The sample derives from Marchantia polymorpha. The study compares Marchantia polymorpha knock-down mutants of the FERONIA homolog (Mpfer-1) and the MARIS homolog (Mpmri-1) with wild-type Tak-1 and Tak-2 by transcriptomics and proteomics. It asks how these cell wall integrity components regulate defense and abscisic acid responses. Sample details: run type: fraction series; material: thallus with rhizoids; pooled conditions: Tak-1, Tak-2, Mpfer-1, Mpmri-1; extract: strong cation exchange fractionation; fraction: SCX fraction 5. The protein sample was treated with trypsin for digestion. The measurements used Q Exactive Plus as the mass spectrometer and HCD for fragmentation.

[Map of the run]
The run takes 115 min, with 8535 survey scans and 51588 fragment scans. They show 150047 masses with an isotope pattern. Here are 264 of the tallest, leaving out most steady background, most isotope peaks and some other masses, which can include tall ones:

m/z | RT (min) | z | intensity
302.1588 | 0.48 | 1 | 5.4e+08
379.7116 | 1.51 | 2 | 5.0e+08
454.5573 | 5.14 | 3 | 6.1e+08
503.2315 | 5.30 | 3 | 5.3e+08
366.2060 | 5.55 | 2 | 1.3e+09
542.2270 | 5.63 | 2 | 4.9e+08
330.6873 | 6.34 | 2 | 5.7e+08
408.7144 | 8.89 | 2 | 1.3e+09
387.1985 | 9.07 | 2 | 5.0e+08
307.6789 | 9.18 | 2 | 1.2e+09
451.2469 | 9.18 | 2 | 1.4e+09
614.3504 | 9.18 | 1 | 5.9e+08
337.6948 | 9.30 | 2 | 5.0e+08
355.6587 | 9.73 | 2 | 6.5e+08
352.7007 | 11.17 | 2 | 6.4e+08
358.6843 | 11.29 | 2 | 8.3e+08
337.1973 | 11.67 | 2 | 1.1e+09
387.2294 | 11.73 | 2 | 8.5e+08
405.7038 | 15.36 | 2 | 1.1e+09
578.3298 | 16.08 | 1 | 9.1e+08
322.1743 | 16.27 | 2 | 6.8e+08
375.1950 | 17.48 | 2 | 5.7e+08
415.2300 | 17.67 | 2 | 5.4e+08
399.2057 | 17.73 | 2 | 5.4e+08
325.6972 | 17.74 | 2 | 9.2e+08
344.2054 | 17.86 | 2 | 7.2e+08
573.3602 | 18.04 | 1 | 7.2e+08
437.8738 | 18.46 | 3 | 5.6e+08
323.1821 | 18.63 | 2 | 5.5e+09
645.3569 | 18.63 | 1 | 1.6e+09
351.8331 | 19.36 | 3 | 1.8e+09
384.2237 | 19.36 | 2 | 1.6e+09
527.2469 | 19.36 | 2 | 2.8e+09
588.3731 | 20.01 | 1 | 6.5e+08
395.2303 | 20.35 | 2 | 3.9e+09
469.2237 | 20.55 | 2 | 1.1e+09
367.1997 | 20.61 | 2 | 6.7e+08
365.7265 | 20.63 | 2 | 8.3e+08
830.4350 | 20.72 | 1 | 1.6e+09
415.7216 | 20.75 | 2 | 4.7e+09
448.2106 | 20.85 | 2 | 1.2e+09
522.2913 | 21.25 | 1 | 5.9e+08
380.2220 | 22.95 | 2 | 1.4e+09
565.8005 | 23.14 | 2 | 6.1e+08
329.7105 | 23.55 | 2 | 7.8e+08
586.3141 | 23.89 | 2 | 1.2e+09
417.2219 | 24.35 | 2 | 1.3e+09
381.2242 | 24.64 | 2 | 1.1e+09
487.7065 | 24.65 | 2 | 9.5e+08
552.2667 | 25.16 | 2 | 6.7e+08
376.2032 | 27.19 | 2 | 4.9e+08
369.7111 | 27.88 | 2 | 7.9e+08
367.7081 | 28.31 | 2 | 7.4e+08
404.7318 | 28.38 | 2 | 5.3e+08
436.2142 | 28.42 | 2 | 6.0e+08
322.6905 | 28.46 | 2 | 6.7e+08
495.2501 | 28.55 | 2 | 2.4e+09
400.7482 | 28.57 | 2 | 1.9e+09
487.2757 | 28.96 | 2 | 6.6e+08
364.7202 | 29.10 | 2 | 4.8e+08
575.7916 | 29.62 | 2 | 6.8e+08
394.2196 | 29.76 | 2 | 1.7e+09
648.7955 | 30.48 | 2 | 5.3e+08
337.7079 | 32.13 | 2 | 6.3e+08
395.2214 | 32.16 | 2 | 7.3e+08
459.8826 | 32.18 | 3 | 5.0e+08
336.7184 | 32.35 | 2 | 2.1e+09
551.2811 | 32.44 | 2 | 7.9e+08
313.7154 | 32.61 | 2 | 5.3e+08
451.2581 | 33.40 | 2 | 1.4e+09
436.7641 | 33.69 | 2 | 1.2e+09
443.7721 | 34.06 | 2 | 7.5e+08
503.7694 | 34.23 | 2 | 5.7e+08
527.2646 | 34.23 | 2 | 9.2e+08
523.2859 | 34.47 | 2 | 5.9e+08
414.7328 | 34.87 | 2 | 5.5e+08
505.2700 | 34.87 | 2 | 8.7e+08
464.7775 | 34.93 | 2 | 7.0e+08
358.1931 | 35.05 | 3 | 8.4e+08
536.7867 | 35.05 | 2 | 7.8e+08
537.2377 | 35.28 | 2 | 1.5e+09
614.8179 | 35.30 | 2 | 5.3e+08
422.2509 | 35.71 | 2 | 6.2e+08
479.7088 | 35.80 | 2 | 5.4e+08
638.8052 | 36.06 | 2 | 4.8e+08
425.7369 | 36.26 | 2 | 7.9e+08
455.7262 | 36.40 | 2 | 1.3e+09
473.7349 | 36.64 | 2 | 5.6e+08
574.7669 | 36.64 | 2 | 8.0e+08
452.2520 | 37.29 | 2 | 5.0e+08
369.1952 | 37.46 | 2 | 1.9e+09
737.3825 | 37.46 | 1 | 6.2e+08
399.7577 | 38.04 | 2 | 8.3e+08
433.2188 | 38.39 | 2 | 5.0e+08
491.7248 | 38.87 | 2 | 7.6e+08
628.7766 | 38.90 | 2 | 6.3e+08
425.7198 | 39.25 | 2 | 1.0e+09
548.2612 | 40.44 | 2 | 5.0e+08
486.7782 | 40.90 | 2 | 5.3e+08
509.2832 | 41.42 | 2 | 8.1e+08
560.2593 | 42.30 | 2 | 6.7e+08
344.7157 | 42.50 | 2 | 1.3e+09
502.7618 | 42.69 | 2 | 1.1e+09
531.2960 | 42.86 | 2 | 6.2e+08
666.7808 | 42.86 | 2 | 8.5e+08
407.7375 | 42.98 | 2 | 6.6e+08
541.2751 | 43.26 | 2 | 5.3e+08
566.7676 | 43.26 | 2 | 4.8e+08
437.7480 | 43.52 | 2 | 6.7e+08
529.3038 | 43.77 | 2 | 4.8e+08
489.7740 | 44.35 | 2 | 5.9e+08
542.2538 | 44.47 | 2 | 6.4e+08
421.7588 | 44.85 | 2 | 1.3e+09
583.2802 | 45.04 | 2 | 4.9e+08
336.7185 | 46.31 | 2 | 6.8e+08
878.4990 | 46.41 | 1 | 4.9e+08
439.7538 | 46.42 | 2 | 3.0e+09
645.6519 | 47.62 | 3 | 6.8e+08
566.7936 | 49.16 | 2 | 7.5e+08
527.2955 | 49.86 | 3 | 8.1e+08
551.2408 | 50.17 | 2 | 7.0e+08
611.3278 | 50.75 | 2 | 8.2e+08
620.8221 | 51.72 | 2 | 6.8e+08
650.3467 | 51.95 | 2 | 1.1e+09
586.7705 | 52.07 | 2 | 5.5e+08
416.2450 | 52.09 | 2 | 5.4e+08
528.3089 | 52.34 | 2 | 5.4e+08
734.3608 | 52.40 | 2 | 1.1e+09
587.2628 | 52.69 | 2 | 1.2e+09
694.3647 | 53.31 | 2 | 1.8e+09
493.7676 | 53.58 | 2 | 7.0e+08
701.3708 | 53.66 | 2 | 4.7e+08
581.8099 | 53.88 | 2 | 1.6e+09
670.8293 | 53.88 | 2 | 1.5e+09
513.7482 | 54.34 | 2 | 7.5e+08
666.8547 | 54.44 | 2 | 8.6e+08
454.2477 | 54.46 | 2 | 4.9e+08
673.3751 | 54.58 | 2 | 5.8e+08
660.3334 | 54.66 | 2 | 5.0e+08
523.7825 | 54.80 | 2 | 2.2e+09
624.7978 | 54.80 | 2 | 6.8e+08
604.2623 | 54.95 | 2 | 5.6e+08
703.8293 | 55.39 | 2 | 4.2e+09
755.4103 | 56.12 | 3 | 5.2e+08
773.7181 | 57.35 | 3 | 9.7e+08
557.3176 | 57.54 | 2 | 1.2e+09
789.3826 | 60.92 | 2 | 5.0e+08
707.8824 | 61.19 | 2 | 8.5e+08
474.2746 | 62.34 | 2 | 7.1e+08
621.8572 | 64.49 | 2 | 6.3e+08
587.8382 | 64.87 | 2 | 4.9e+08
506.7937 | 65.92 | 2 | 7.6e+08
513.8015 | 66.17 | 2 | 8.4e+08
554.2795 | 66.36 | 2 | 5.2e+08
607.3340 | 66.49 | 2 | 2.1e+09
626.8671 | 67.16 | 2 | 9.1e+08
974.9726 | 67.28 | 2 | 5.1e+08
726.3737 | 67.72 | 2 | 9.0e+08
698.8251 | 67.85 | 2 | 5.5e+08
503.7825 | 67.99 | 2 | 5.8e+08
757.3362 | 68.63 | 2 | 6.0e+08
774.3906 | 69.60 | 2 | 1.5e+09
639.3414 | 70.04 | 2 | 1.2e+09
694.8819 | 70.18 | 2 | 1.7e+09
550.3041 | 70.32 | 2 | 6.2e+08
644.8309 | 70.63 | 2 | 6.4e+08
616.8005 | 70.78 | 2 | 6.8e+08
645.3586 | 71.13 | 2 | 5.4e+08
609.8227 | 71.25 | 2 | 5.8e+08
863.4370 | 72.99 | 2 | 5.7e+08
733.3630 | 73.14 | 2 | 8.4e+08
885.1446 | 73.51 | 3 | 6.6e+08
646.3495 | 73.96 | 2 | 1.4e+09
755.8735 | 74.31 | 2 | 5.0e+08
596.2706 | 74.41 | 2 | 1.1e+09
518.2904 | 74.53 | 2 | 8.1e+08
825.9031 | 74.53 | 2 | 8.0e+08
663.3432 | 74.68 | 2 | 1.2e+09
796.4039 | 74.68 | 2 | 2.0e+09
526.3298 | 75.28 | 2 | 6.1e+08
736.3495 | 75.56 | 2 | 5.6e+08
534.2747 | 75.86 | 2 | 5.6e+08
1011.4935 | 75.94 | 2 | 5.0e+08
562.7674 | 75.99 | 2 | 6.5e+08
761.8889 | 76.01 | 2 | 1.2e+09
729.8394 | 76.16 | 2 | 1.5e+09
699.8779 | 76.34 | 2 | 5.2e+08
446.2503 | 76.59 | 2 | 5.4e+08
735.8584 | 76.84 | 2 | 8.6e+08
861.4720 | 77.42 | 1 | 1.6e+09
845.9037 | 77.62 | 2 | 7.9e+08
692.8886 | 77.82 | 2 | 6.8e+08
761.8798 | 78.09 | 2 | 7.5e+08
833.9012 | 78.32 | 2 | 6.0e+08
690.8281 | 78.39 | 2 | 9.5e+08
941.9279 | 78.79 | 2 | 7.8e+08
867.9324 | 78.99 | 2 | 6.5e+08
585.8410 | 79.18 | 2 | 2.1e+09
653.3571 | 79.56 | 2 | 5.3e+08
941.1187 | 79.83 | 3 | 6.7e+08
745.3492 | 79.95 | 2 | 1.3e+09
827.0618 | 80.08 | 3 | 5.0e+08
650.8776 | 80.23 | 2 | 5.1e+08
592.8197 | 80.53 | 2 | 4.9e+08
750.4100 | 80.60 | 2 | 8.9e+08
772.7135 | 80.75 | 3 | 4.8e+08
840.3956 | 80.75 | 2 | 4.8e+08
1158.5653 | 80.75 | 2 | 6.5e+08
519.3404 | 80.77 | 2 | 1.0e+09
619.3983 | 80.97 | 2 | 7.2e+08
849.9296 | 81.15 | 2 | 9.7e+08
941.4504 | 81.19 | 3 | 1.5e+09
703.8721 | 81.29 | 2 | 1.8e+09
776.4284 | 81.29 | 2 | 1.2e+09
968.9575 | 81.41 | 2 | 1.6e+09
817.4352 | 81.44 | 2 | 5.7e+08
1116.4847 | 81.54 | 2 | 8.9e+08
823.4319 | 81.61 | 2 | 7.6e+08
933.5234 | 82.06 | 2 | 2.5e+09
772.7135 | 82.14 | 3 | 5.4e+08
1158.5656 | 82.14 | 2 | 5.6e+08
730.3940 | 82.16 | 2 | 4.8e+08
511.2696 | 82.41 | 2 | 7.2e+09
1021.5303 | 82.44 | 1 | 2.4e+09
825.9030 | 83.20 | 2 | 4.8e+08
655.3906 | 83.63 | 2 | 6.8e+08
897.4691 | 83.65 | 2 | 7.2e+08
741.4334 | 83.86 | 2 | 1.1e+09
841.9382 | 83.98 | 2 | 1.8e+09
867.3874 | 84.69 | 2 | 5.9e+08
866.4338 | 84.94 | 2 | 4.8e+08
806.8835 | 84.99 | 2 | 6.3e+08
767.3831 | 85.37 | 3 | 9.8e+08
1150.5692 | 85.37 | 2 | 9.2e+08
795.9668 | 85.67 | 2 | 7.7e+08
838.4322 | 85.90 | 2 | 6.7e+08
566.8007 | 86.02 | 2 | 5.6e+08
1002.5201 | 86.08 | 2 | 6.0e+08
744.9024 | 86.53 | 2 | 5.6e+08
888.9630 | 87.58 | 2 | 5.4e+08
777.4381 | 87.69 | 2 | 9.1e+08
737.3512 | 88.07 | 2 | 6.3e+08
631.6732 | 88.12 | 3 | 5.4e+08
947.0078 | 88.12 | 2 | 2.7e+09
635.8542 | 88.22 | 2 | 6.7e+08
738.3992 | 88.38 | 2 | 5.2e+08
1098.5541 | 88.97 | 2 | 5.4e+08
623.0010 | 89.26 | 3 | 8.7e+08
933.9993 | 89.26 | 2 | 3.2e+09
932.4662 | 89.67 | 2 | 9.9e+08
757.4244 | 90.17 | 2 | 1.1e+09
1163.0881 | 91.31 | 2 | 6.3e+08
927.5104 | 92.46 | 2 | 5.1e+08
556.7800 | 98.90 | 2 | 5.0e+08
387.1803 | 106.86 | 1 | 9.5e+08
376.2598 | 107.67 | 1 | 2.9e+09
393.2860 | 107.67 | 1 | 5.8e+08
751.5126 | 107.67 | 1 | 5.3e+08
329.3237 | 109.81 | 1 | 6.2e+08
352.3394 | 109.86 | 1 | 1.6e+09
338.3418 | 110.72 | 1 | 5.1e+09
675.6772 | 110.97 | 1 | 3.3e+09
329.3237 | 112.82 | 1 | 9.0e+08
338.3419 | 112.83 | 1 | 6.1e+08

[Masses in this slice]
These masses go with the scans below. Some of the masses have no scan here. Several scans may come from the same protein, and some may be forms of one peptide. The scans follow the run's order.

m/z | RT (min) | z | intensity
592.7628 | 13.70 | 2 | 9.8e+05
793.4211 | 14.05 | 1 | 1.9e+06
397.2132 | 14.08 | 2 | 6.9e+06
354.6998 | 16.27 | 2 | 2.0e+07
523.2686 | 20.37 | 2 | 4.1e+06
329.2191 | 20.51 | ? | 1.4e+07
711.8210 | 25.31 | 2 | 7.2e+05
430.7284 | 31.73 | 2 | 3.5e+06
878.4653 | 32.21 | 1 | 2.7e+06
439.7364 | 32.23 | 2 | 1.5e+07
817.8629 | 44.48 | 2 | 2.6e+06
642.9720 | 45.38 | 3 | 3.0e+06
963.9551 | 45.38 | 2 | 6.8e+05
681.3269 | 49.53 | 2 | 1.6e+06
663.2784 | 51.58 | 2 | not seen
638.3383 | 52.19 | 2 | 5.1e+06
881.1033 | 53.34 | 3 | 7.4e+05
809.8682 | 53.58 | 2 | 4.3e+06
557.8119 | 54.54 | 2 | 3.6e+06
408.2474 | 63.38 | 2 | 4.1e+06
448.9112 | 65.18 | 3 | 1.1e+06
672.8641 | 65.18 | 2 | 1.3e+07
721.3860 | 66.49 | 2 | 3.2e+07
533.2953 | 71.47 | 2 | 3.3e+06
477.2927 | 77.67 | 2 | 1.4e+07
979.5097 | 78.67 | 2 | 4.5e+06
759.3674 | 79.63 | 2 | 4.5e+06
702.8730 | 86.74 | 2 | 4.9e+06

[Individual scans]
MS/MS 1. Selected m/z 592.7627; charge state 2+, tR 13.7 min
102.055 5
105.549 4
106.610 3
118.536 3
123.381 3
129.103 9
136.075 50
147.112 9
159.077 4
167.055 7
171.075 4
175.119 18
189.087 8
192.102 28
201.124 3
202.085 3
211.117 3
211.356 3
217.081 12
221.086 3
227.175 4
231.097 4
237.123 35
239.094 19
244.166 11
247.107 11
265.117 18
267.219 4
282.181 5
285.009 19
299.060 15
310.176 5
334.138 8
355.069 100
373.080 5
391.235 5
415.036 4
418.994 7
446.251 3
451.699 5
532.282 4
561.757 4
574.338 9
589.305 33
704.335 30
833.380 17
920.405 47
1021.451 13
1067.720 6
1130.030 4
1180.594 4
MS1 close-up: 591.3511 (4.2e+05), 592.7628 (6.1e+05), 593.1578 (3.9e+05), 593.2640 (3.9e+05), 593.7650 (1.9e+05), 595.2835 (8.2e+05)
Matched peaks:
ion	m/z
y1	175.119
y5	532.282
y6	589.305
y7	704.335
y8	833.380
y9	920.405
y10	1021.451
b2	265.117
y9-H2O 2+	451.699
b2-H2O	247.107
b3-H2O	334.138
a2	237.123
int. TS-H2O	171.075
int. TS	189.087
int. SE	217.081
imm(E)	102.055
imm(Y)	136.075
Candidate sequences: {"YTSEDGGSNVR": "high"}
Protein: Protein-tyrosine-phosphatase (AXG93_1474s1140, A0A176WA93)

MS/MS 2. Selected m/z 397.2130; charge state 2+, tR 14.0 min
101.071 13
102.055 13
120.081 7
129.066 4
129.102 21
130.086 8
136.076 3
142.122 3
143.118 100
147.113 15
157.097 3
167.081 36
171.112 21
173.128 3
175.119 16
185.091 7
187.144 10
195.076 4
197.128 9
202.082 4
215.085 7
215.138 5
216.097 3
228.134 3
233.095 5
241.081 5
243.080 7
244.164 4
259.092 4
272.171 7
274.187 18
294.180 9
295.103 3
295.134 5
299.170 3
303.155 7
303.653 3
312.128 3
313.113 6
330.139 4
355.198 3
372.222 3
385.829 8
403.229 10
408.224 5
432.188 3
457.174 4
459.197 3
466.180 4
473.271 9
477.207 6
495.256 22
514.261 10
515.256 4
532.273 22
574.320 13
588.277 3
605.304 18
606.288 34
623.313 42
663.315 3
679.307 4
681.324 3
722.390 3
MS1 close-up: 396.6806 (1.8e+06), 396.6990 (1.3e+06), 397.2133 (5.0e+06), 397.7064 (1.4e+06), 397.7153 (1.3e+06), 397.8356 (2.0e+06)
Matched peaks:
ion	m/z
y1	147.113
y2	294.180
y3	408.224
y4	495.256
y5	623.313
y6	722.390
b2	171.112
b3	299.170
y1-H2O	129.102
y1-NH3	130.086
y5-H2O	605.304
y5-NH3	606.288
y5-H2O 2+	303.155
a2	143.118
int. SN	202.082
int. QS	216.097
int. VQ	228.134
int. QSN-H2O	312.128
int. QSN	330.139
int. QSNF	477.207
imm(Q)	101.071
imm(F)	120.081
Candidate sequences: {"AVQSNFK": "high"}
Protein: 2'-phosphotransferase (AXG93_1112s1370, A0A176WAP8)

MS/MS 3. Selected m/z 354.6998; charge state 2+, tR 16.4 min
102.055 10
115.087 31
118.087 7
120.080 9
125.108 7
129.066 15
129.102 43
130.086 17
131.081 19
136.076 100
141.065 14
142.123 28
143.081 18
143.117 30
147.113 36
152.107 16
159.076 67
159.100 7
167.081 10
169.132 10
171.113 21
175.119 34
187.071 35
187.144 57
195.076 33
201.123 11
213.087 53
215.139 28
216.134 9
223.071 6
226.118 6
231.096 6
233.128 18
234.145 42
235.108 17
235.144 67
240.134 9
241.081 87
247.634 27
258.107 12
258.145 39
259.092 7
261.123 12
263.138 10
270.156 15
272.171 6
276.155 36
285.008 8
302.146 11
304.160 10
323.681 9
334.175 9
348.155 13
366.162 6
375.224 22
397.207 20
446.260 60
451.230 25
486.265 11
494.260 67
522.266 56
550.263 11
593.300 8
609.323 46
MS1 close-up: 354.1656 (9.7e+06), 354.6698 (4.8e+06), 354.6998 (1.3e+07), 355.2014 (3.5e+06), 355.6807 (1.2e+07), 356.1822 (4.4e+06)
Matched peaks: -
Candidate sequences: not identified

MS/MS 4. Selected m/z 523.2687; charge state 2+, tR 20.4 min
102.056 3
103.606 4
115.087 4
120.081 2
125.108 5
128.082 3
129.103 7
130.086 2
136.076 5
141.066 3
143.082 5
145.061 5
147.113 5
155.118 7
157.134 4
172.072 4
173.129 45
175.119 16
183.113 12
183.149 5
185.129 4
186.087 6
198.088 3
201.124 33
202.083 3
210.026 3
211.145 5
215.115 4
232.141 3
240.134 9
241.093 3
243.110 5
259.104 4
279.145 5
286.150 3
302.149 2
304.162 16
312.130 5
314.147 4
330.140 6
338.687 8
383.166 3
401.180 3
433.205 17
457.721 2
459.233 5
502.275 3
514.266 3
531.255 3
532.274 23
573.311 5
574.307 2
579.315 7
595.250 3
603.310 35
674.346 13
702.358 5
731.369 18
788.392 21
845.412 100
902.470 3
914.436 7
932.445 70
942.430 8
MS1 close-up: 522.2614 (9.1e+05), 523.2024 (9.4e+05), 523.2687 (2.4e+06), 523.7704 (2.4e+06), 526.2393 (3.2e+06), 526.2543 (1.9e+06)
Matched peaks:
ion	m/z
y1	175.119
y2	304.162
y3	433.205
y4	532.274
y5	603.310
y6	674.346
y7	731.369
y8	788.392
y9	845.412
y10	932.445
b2	201.124
b7	514.266
y2-H2O	286.150
y10-H2O	914.436
y10-H2O 2+	457.721
b2-H2O	183.113
b3-H2O	240.134
a2	173.129
int. AA-CO	115.087
int. AA	143.082
int. SG	145.061
int. GGG	172.072
int. GGA	186.087
int. SGG	202.083
int. GGGA	243.110
int. SGGG	259.104
imm(E)	102.056
Candidate sequences: {"LSGGGAAVEER": "high"}
Protein: Protein-tyrosine-phosphatase (AXG93_1474s1140, A0A176WA93)

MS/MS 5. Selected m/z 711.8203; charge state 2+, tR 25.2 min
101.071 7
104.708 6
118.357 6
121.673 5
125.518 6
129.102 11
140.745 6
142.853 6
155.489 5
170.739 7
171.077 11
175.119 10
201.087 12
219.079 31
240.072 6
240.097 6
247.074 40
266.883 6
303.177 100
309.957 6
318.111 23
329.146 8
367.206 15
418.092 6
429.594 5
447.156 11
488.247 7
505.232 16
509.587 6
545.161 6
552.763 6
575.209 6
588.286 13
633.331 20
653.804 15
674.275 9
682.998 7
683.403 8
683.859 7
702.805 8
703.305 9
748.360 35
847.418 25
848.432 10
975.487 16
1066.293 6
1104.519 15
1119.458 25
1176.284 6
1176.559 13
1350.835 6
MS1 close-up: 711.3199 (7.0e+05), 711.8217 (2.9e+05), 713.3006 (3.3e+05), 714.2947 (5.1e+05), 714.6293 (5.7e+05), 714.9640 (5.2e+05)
Matched peaks:
ion	m/z
y1	175.119
y2	303.177
y4	505.232
y5	633.331
y6	748.360
y7	847.418
y8	975.487
y8 2+	488.247
y9	1104.519
y9 2+	552.763
y10 2+	588.286
y11 2+	653.804
b2	247.074
b3	318.111
b4	447.156
b5	575.209
b6	674.275
b10	1119.458
a2	219.079
precursor-NH3 2+	702.805
int. AE	201.087
int. AEQ	329.146
imm(Q)	101.071
precursor-NH3 2+ M+1	703.305
Candidate sequences: {"DMAEQVDKSDQR isolated at M+1": "high"}
Protein: 2'-phosphotransferase (AXG93_1112s1370, A0A176WAP8)

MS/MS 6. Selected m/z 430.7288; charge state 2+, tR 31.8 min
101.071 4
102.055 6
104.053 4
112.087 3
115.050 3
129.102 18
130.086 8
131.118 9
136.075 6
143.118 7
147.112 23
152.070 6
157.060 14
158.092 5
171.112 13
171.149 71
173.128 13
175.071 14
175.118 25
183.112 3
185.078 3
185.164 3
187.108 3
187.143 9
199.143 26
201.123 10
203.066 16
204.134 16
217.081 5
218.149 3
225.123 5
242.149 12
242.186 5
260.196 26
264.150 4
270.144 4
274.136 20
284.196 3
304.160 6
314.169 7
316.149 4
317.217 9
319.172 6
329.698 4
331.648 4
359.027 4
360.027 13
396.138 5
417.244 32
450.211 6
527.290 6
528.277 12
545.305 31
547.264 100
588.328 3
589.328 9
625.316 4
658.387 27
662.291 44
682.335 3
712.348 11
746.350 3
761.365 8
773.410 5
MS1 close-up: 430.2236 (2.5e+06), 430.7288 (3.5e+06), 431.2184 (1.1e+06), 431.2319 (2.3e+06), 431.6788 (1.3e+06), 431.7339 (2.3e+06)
Matched peaks:
ion	m/z
y1	175.118
y3	417.244
y4	545.305
b2	201.123
b3	316.149
y1-NH3	158.092
y4-H2O	527.290
y4-NH3	528.277
y4-H2O 2+	264.150
b2-H2O	183.112
a2	173.128
imm(Q)	101.071
imm(E)	102.055
imm(R-NH3)	112.087
Candidate sequences: {"ISDQELR": "low"}
Probably mixed in: VVDPMSGR [z=2] - b2 199.143, b3 314.169, y3 319.172, y4 450.211, y5 547.264, y6 662.291

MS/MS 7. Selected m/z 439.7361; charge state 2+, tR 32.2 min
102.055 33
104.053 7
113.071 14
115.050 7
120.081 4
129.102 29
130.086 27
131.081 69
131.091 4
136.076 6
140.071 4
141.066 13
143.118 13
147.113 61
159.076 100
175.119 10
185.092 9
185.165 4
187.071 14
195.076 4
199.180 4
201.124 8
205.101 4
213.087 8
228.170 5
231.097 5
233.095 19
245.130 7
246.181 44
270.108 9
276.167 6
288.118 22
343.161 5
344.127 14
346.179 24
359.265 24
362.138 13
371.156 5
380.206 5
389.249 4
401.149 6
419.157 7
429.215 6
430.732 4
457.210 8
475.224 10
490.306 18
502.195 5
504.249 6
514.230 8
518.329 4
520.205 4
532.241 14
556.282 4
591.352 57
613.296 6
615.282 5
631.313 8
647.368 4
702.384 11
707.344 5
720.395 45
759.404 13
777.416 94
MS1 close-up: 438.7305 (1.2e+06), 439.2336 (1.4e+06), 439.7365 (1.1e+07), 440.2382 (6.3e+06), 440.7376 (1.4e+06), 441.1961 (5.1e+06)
Matched peaks:
ion	m/z
y1	147.113
y2	246.181
y3	359.265
y4	490.306
y5	591.352
y6	720.395
y7	777.416
b2	159.076
b3	288.118
b5	520.205
y1-H2O	129.102
y1-NH3	130.086
y2-H2O	228.170
y6-H2O	702.384
y7-H2O	759.404
y7-H2O 2+	380.206
b2-H2O	141.066
b3-H2O	270.108
b4-H2O	371.156
b5-H2O	502.195
b6-H2O	615.282
a2	131.081
precursor-H2O 2+	430.732
int. GE	187.071
int. TM-CO	205.101
int. ET-H2O	213.087
int. ET	231.097
int. TM	233.095
int. ML	245.130
int. ETM-H2O	344.127
int. TML	346.179
int. ETM	362.138
int. GETM	419.157
int. ETML	475.224
imm(E)	102.055
imm(M)	104.053
y1-NH3 M+1	131.091
Candidate sequences: {"TGETMLVK": "high"}
Protein: Isochorismatase-like domain-containing protein (AXG93_3457s1410, A0A176VZI1)

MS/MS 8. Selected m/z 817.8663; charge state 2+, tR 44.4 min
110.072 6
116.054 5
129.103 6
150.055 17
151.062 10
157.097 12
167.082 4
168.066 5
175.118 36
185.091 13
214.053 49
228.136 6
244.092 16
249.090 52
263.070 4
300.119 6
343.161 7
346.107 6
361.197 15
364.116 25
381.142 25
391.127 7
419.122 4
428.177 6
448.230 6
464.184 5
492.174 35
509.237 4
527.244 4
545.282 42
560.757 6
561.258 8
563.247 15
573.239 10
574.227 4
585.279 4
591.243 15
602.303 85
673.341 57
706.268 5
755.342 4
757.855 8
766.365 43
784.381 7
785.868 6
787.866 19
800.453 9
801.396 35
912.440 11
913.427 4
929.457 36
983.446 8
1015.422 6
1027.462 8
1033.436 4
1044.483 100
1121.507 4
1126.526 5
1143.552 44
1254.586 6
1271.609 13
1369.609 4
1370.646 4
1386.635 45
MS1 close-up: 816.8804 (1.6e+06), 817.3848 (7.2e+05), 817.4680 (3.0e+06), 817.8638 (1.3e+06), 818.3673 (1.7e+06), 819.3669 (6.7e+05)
Matched peaks:
ion	m/z
y1	175.118
y2	361.197
y3	448.230
y4	545.282
y5	602.303
y6	673.341
y7	801.396
y8	929.457
y9	1044.483
y10	1143.552
y11	1271.609
y12	1386.635
b2	249.090
b3	364.116
b4	492.174
b5	591.243
b6	706.268
y5-NH3	585.279
y9-NH3	1027.462
y10-NH3	1126.526
y11-NH3	1254.586
y12-NH3	1369.609
b2-CH4SO	185.091
b3-CH4SO	300.119
b3-H2O	346.107
b4-CH4SO	428.177
b5-CH4SO	527.244
b9-H2O	1015.422
a5	563.247
precursor-CH4SO 2+	785.868
int. QV	228.136
int. DQ	244.092
int. M[Oxidation]D	263.070
int. DQV	343.161
int. M[Oxidation]DQ	391.127
Candidate sequences: {"TM[Oxidation]DQVDQQAGPSWR": "high"}
Protein: 2'-phosphotransferase (AXG93_1112s1370, A0A176WAP8)

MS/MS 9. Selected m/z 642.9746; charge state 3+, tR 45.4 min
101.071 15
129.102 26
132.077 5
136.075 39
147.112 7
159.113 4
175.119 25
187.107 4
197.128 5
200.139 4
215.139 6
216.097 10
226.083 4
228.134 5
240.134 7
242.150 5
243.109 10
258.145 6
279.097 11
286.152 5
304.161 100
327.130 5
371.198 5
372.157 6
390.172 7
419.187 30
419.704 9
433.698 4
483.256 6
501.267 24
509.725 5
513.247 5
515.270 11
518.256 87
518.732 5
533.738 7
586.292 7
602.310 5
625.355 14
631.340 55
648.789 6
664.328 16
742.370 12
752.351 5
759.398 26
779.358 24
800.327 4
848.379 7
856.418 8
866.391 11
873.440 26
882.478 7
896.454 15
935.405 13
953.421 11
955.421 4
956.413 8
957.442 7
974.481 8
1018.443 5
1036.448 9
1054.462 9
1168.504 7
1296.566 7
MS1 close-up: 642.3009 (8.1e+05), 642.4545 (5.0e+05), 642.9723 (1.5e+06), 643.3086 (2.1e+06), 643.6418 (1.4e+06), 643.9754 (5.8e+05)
Matched peaks:
ion	m/z
y1	175.119
y2	304.161
y3	419.187
y4	518.256
y5	631.340
y6	759.398
y7	873.440
y8	974.481
b2	258.145
b5	501.267
b6	664.328
b7	779.358
b8	866.391
b8 2+	433.698
b9	953.421
b10	1054.462
b11	1168.504
b12	1296.566
b12 2+	648.789
y2-H2O	286.152
y6-NH3	742.370
y6-H2O 2+	371.198
y7-NH3	856.418
b2-H2O	240.134
b5-H2O	483.256
b8-H2O	848.379
b9-H2O	935.405
b10-H2O	1036.448
b10-H2O 2+	518.732
int. SV-CO	159.113
int. SV	187.107
int. TN	216.097
int. QI	242.150
int. NQ	243.109
int. YD	279.097
imm(Q)	101.071
imm(Y)	136.075
Candidate sequences: {"KEGSVYDSSTNQIVDER": "high"}
Protein: 2'-phosphotransferase (AXG93_1112s1370, A0A176WAP8)

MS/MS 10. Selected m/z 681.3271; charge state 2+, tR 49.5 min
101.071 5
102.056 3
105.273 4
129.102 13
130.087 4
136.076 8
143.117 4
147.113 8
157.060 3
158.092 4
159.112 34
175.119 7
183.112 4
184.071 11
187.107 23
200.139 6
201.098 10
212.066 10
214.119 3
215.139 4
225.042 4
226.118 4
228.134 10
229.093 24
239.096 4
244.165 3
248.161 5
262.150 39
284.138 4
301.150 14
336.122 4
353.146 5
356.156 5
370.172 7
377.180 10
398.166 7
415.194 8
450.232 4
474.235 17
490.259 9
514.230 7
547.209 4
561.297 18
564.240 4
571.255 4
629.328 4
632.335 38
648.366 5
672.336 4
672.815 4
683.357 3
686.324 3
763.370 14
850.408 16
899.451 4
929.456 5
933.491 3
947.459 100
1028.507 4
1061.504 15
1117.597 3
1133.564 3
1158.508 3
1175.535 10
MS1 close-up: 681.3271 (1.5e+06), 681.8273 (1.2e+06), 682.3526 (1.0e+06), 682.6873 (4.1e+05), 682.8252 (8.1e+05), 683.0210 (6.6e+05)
Matched peaks:
ion	m/z
y1	175.119
y2	262.150
y3	377.180
y4	490.259
y5	561.297
y6	632.335
y7	763.370
y8	850.408
y9	947.459
y9 2+	474.235
y10	1061.504
y11	1175.535
b2	187.107
b3	301.150
b4	415.194
y1-NH3	158.092
y9-H2O	929.456
y11-NH3	1158.508
b4-NH3	398.166
a2	159.112
precursor-NH3 2+	672.815
int. NN-CO	201.098
int. VN	214.119
int. NN	229.093
Candidate sequences: {"SVNNPSMAALDSR": "high"}
Protein: Protein-tyrosine-phosphatase (AXG93_1474s1140, A0A176WA93)

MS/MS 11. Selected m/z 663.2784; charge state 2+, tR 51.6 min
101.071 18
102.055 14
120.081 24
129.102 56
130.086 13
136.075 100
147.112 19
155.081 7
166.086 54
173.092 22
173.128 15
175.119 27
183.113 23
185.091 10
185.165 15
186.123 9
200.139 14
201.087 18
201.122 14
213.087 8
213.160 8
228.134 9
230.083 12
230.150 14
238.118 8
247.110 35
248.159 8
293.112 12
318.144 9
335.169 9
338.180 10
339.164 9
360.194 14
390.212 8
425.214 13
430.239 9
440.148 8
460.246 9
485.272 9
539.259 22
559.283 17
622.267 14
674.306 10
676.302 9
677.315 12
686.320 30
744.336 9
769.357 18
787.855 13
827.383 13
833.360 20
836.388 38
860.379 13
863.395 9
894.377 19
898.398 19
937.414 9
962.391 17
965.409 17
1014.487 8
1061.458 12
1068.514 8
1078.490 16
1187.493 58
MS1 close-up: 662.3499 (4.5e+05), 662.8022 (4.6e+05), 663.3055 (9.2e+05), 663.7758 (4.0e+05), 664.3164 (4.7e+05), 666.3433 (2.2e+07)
Matched peaks:
ion	m/z
y1	175.119
y2	338.180
y3	425.214
y4	539.259
y5	686.320
y6	833.360
y7	962.391
b2	201.087
y6-CH4SO	769.357
y7-CH4SO	898.398
a1	102.055
a2	173.092
int. YEM[Oxidation]	440.148
imm(F)	120.081
imm(Y)	136.075
Candidate sequences: {"EAYEM[Oxidation]FNSYR": "high"}
Protein: AB hydrolase-1 domain-containing protein (AXG93_3569s1140, A0A176WHT0)
Probably mixed in: VM[Oxidation]LAAM[Oxidation]GNDWGK [z=2] - y1 147.112, b2 247.110, b3 360.194, y3 390.212, y6 676.302, y8 894.377, y9 965.409, y10 1078.490

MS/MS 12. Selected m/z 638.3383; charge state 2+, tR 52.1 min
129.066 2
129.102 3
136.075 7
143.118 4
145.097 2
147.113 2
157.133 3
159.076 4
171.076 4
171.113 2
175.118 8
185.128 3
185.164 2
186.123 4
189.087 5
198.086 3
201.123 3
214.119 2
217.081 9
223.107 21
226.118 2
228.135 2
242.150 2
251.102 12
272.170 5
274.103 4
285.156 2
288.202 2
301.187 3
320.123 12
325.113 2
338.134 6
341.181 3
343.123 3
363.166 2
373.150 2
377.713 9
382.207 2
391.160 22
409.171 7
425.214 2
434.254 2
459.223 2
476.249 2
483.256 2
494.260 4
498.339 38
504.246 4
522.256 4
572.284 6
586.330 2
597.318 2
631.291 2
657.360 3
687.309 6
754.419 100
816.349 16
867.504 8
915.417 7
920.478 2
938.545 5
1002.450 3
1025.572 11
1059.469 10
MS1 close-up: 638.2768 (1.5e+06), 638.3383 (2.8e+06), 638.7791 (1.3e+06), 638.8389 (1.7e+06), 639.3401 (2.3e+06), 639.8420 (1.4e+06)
Matched peaks:
ion	m/z
y1	175.118
y2	272.170
y5	586.330
y6	657.360
y7	754.419
y7 2+	377.713
y8	867.504
y8 2+	434.254
y9	938.545
y10	1025.572
b2	251.102
b3	338.134
b4	409.171
b5	522.256
b3-H2O	320.123
b4-H2O	391.160
b5-H2O	504.246
a2	223.107
a5	494.260
int. AL-CO	157.133
int. SA	159.076
int. AL	185.128
int. QV	228.135
int. PASQV	483.256
imm(Y)	136.075
Candidate sequences: {"SYSALPASQVPR": "high"}
Protein: Pectate lyase (AXG93_1154s1580, A0A176WT29)
Probably mixed in: TDGSVEDFSYR [z=2] - b2 217.081, b3 274.103, y3 425.214, y4 572.284, y5 687.309, y6 816.349, y7 915.417, y8 1002.450, y9 1059.469

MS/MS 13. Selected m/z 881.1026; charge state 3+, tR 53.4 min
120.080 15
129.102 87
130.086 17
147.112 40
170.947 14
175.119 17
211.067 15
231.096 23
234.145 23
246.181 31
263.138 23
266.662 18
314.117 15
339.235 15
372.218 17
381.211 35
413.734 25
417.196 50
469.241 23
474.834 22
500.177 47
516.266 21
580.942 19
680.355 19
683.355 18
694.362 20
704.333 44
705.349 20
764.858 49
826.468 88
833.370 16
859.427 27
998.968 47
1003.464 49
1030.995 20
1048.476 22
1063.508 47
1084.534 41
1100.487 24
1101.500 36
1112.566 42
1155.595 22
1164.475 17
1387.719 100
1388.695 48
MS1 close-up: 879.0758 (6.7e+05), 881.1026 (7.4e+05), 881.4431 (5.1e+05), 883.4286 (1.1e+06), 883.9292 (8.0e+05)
Matched peaks: -
Candidate sequences: no confident match

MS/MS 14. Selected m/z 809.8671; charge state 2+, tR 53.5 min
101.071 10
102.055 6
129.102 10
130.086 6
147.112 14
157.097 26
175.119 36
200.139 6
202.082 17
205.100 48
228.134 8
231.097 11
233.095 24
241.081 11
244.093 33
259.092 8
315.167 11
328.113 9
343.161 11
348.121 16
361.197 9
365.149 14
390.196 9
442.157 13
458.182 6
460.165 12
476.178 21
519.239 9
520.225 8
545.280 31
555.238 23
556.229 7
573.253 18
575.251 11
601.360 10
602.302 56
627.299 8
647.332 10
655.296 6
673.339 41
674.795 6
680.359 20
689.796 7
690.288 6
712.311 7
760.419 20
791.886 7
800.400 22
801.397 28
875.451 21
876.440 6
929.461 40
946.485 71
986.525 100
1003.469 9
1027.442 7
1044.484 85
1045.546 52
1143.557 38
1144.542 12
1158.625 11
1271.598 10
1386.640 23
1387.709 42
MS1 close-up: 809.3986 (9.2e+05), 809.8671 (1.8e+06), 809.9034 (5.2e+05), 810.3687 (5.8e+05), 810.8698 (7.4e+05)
Against scan 8, this peptide measures about 16.00 Da lighter. Shared peaks include scan 8's y5, y6, y7, y8, y9, y10, y11 and y12. Shifted by that mass: scan 8's b2 to 233.095, b3 to 348.121, b4 to 476.178, b5 to 575.251.
Matched peaks:
ion	m/z
y1	175.119
y2	361.197
y4	545.280
y5	602.302
y6	673.339
y7	801.397
y8	929.461
y9	1044.484
y10	1143.557
y11	1271.598
y12	1386.640
b2	233.095
b3	348.121
b4	476.178
b5	575.251
y9-NH3	1027.442
y11-H2O 2+	627.299
a2	205.100
int. QV-CO	200.139
int. QV	228.134
int. DQ	244.093
int. DQV	343.161
imm(Q)	101.071
Candidate sequences: {"TMDQVDQQAGPSWR": "high"}
Protein: 2'-phosphotransferase (AXG93_1112s1370, A0A176WAP8)
Probably mixed in: EESNLVADLKENEK [z=2] - y1 147.112, b2 259.092, y3 390.196, b4 460.165, y4 519.239, b5 573.253, y5 647.332, y6 760.419, y7 875.451, y8 946.485, y9 1045.546

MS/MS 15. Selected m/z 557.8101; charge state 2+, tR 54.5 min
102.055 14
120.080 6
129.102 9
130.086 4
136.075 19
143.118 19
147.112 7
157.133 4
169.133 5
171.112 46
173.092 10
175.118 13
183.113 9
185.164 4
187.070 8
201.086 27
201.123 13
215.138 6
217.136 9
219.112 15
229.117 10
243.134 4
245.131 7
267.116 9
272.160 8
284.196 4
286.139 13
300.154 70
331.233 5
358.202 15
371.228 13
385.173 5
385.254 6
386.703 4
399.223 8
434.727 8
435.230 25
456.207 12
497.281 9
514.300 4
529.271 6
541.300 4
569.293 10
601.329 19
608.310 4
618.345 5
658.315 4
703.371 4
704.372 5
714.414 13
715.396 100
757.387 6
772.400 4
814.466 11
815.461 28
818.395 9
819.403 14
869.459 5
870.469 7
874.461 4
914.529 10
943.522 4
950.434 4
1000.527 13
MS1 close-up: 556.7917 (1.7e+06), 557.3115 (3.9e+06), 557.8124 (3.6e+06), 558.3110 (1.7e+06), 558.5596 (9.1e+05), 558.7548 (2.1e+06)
Matched peaks:
ion	m/z
y1	175.118
y3	385.254
y4	514.300
y6	714.414
y7	815.461
y8	914.529
b2	201.086
b3	300.154
a2	173.092
a3	272.160
imm(E)	102.055
Candidate sequences: {"AEVTLSEPIR": "fairly high"}
Protein: Leucine-rich repeat-containing N-terminal plant-type domain-containing protein (AXG93_961s1130, A0A176VRB7)
Probably mixed in: LGEVPSAEALK [z=2] - y1 147.112, b2 171.112, y3 331.233, b4 399.223, y6 618.345, y7 715.396, y8 814.466, y10 1000.527

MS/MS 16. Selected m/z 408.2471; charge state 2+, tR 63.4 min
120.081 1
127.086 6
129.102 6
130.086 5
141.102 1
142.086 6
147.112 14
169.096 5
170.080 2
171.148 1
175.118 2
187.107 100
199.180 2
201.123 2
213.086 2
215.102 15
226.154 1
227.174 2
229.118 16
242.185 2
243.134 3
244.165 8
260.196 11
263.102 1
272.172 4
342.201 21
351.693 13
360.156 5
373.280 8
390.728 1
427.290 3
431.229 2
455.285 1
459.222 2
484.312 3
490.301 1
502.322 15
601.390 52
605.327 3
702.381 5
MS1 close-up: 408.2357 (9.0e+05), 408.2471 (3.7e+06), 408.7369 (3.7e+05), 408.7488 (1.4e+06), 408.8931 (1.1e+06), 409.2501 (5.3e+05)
Matched peaks:
ion	m/z
y1	147.112
y2	260.196
y3	373.280
y4	502.322
y5	601.390
b2	215.102
y1-H2O	129.102
y1-NH3	130.086
y2-H2O	242.185
y4-H2O	484.312
a2	187.107
int. LI-CO	199.180
int. VE-CO	201.123
int. LI	227.174
int. VE	229.118
int. EL	243.134
int. VEL	342.201
int. VELI	455.285
Candidate sequences: {"DVVELIK": "high"}
Protein: AB hydrolase-1 domain-containing protein (AXG93_3569s1140, A0A176WHT0)

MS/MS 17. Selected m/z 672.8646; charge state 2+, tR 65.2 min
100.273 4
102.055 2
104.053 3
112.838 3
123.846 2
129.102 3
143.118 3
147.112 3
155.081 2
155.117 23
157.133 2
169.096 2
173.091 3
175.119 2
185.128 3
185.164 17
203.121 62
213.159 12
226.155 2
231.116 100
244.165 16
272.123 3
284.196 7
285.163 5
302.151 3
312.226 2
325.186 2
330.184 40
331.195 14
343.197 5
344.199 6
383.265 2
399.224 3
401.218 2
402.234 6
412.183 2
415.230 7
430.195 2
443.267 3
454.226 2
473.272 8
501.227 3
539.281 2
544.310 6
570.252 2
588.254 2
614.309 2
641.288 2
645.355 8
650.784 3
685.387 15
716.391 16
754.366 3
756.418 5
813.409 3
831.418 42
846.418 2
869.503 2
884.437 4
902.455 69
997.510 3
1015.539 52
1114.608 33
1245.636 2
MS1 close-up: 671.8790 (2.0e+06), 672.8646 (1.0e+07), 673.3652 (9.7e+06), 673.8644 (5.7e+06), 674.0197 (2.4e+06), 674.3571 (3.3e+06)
Matched peaks:
ion	m/z
y1	147.112
y2	244.165
y3	331.195
y4	402.234
y5	473.272
y6	544.310
y7	645.355
y8	716.391
y9	831.418
y10	902.455
y11	1015.539
y12	1114.608
y13	1245.636
b2	231.116
b3	330.184
b4	443.267
y1-H2O	129.102
y2-H2O	226.155
y9-H2O	813.409
y10-H2O	884.437
a2	203.121
int. AT-H2O	155.081
int. LA-CO	157.133
int. AT	173.091
int. LA	185.128
int. VL-CO	185.164
int. VL	213.159
int. VLA	284.196
int. MVL	344.199
int. VLAD	399.224
imm(M)	104.053
Candidate sequences: {"VMVLADATAAASPK": "high"}
Protein: Isochorismatase-like domain-containing protein (AXG93_3457s1410, A0A176VZI1)
Probably mixed in: EAAVTTSTADKDLTADEVLAPPSEKK [z=4] - b3 272.123, y6 685.387, y7 756.418, y8 869.503

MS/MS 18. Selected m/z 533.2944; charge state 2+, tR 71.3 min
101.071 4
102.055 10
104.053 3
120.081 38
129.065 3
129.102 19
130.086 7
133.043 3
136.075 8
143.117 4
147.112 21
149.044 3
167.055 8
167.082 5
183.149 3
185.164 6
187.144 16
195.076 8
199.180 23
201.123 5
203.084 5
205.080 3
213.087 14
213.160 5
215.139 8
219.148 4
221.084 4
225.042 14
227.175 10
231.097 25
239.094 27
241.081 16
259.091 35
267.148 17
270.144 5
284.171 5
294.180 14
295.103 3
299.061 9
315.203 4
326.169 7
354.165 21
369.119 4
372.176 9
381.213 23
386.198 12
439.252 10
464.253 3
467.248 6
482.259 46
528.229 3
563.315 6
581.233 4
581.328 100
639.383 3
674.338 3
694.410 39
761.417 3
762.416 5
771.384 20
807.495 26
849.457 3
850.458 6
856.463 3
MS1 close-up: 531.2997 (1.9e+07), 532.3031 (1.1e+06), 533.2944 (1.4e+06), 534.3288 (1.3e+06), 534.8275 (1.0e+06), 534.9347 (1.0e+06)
Matched peaks:
ion	m/z
y1	147.112
y2	294.180
y3	381.213
y4	482.259
y5	581.328
y6	694.410
y7	807.495
b2	259.091
b3	372.176
y1-H2O	129.102
y1-NH3	130.086
y4-H2O	464.253
y5-H2O	563.315
b2-H2O	241.081
b3-H2O	354.165
b4-H2O	467.248
a1	102.055
a2	231.097
int. IV-CO	185.164
int. LI-CO	199.180
int. VT	201.123
int. IV	213.160
int. LI	227.175
imm(F)	120.081
Candidate sequences: {"EELIVTSFK": "high"}
Protein: Pectate lyase (AXG93_1154s1580, A0A176WT29)

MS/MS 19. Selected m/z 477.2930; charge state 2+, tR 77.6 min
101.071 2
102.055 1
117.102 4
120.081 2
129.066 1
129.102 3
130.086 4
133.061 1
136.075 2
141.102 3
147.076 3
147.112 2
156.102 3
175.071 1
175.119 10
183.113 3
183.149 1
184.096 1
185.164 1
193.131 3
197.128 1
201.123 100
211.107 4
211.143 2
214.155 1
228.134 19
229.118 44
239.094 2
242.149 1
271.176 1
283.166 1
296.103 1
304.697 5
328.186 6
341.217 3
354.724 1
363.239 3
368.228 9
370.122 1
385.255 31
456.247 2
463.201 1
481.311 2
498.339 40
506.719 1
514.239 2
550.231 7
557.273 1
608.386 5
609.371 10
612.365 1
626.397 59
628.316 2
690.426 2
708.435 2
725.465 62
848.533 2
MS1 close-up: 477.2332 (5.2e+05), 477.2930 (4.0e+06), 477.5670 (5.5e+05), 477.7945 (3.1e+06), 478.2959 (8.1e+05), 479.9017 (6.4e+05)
Matched peaks:
ion	m/z
y1	175.119
y3	385.255
y4	498.339
y5	626.397
y6	725.465
y6 2+	363.239
b2	229.118
b3	328.186
b4	456.247
y2-NH3	271.176
y3-NH3	368.228
y4-NH3	481.311
y5-NH3	609.371
y6-NH3	708.435
y6-NH3 2+	354.724
b2-H2O	211.107
a2	201.123
int. LP-CO	183.149
int. LP	211.143
int. QL-CO	214.155
int. VQ	228.134
int. QL	242.149
int. IVQ	341.217
imm(Q)	101.071
Candidate sequences: {"DIVQLPLR": "high"}
Protein: 2'-phosphotransferase (AXG93_1112s1370, A0A176WAP8)

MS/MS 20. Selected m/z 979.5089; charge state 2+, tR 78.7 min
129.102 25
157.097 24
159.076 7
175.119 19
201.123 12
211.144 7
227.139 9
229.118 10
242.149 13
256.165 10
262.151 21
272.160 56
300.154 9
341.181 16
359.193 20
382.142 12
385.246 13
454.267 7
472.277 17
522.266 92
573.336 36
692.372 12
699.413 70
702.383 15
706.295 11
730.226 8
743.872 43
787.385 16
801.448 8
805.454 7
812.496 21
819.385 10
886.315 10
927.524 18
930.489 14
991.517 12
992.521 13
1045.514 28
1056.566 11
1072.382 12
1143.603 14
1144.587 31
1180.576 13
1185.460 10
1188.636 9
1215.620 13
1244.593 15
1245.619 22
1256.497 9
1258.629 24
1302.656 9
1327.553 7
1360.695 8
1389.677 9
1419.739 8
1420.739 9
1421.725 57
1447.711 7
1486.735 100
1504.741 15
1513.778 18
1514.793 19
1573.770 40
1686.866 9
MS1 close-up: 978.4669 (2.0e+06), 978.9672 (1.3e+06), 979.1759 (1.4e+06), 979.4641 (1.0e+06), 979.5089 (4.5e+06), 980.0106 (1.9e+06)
Matched peaks:
ion	m/z
y1	175.119
y5	573.336
y6	702.383
y7	801.448
y8	930.489
y9	1045.514
y10	1144.587
y11	1215.620
y12	1302.656
y13	1389.677
y14	1486.735
y14 2+	743.872
y15	1573.770
y15 2+	787.385
y16	1686.866
b2	159.076
b3	272.160
b4	385.246
b5	472.277
b5-H2O	454.267
Candidate sequences: {"SAILSPSSAVDEVEPVTTR": "high"}
Protein: Dof-type domain-containing protein (AXG93_723s1060, A0A176VBN2)
Probably mixed in: AYM[Oxidation]AGSDGPVGELGIPYSR [z=2] - y2 262.151, b3 382.142, y4 522.266, y6 692.372, y7 805.454, y9 991.517

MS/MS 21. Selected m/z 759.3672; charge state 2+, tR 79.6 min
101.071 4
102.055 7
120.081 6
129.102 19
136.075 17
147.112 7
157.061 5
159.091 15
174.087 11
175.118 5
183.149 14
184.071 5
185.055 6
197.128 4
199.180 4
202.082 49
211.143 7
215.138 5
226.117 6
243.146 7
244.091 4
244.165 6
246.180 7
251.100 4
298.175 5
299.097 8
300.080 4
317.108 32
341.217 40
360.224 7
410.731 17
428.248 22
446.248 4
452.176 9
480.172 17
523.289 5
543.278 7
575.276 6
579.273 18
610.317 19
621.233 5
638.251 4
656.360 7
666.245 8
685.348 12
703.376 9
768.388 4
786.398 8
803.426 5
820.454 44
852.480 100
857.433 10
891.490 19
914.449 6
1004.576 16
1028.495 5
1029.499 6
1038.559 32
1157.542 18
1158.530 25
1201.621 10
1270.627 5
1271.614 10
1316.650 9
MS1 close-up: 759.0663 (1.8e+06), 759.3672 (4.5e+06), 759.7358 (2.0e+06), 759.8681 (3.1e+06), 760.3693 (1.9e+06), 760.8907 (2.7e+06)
Matched peaks:
ion	m/z
y1	147.112
y2	244.165
y3	341.217
y4	428.248
y5	543.278
y6	656.360
y8	852.480
y9	1038.559
y10	1201.621
y11	1316.650
b2	202.082
b3	317.108
b4	480.172
b5	666.245
y1-H2O	129.102
b2-H2O	184.071
b2-NH3	185.055
b3-H2O	299.097
b3-NH3	300.080
a2	174.087
a4	452.176
a5	638.251
int. PV	197.128
imm(Y)	136.075
imm(W)	159.091
Candidate sequences: {"NSDYWPVLDSPPK": "high"}
Protein: AB hydrolase-1 domain-containing protein (AXG93_3569s1140, A0A176WHT0)
Probably mixed in: KADEQLTAGNEILAPISYNKV [z=3] - y2 246.180, y3 360.224, y4 523.289, y5 610.317, b6 685.348, b7 786.398, y7 820.454, b8 857.433, y8 891.490, b9 914.449, y9 1004.576, b10 1028.495, b11 1157.542, b12 1270.627

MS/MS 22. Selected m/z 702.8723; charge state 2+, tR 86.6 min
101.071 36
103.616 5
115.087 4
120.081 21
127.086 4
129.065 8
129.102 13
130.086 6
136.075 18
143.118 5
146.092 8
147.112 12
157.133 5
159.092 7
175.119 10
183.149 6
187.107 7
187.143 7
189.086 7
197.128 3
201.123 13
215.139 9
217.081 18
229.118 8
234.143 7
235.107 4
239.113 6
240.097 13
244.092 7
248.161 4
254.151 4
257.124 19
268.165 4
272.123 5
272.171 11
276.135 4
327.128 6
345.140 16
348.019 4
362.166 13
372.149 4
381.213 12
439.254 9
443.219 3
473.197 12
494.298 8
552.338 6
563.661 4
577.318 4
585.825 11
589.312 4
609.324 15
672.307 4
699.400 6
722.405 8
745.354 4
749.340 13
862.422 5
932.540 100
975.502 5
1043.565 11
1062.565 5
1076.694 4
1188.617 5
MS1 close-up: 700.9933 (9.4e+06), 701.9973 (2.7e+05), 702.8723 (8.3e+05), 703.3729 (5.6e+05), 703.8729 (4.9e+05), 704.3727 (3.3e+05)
Matched peaks:
ion	m/z
y1	147.112
y2	234.143
y3	381.213
y4	494.298
y5	609.324
y6	722.405
y8	932.540
b2	217.081
b3	345.140
b4	473.197
y1-H2O	129.102
y1-NH3	130.086
y9-NH3	1043.565
y10-H2O 2+	585.825
b3-H2O	327.128
a2	189.086
int. LD-CO	201.123
int. LD	229.118
int. FS	235.107
int. DQ	244.092
int. QQ	257.124
int. DQQ	372.149
int. PLLD	439.254
int. PLLDI	552.338
int. PLLDIF	699.400
imm(Q)	101.071
imm(F)	120.081
Candidate sequences: {"TDQQPLLDIFSK": "high"}
Protein: Uncharacterized protein (MARPO_0030s0152, A0A2R6X8L8)

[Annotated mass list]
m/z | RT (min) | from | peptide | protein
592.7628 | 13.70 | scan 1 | YTSEDGGSNVR | Protein-tyrosine-phosphatase (A0A176WA93)
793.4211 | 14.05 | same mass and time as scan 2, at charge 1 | AVQSNFK | 2'-phosphotransferase (A0A176WAP8)
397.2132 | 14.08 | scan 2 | AVQSNFK | 2'-phosphotransferase (A0A176WAP8)
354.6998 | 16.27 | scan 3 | not assigned | -
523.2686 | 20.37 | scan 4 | LSGGGAAVEER | Protein-tyrosine-phosphatase (A0A176WA93)
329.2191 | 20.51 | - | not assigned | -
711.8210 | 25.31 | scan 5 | DMAEQVDKSDQR isolated at M+1 | 2'-phosphotransferase (A0A176WAP8)
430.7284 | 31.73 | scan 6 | ISDQELR (uncertain) | -
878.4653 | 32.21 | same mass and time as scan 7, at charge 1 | TGETMLVK | Isochorismatase-like domain-containing protein (A0A176VZI1)
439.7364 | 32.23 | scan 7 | TGETMLVK | Isochorismatase-like domain-containing protein (A0A176VZI1)
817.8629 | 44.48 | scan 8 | TM[Oxidation]DQVDQQAGPSWR | 2'-phosphotransferase (A0A176WAP8)
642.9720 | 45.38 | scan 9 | KEGSVYDSSTNQIVDER | 2'-phosphotransferase (A0A176WAP8)
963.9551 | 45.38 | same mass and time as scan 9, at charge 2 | KEGSVYDSSTNQIVDER | 2'-phosphotransferase (A0A176WAP8)
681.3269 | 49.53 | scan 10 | SVNNPSMAALDSR | Protein-tyrosine-phosphatase (A0A176WA93)
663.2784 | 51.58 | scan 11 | EAYEM[Oxidation]FNSYR | AB hydrolase-1 domain-containing protein (A0A176WHT0)
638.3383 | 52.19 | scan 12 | SYSALPASQVPR | Pectate lyase (A0A176WT29)
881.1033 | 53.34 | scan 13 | not assigned | -
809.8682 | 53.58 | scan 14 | TMDQVDQQAGPSWR | 2'-phosphotransferase (A0A176WAP8)
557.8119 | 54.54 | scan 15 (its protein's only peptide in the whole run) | AEVTLSEPIR | Leucine-rich repeat-containing N-terminal plant-type domain-containing protein (A0A176VRB7) (rests on one peptide)
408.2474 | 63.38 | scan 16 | DVVELIK | AB hydrolase-1 domain-containing protein (A0A176WHT0)
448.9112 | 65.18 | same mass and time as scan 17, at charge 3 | VMVLADATAAASPK | Isochorismatase-like domain-containing protein (A0A176VZI1)
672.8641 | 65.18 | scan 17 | VMVLADATAAASPK | Isochorismatase-like domain-containing protein (A0A176VZI1)
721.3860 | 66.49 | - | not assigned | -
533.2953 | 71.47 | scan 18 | EELIVTSFK | Pectate lyase (A0A176WT29)
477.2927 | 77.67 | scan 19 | DIVQLPLR | 2'-phosphotransferase (A0A176WAP8)
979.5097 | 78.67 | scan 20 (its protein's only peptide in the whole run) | SAILSPSSAVDEVEPVTTR | Dof-type domain-containing protein (A0A176VBN2) (rests on one peptide)
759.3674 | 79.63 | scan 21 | NSDYWPVLDSPPK | AB hydrolase-1 domain-containing protein (A0A176WHT0)
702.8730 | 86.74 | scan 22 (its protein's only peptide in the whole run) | TDQQPLLDIFSK | Uncharacterized protein (A0A2R6X8L8) (rests on one peptide)

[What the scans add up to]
- Scans 1, 4 and 10: 3 peptides of Protein-tyrosine-phosphatase (AXG93_1474s1140, A0A176WA93). These scans cover residues 124-134, 355-367 and 432-442 of its 650 residues.
- Scans 2, 5, 8, 9, 14 and 19: 5 peptides of 2'-phosphotransferase (AXG93_1112s1370, A0A176WAP8). These scans cover residues 143-154, 173-203, 295-301 and 553-560 of its 562 residues.
- Scans 7 and 17: 2 peptides of Isochorismatase-like domain-containing protein (AXG93_3457s1410, A0A176VZI1). These scans cover residues 112-119 and 168-181 of its 206 residues.
- Scans 11, 16 and 21: 3 peptides of AB hydrolase-1 domain-containing protein (AXG93_3569s1140, A0A176WHT0). These scans cover residues 122-128 and 246-268 of its 340 residues.
- Scans 12 and 18: 2 peptides of Pectate lyase (AXG93_1154s1580, A0A176WT29). These scans cover residues 145-153 and 377-388 of its 396 residues.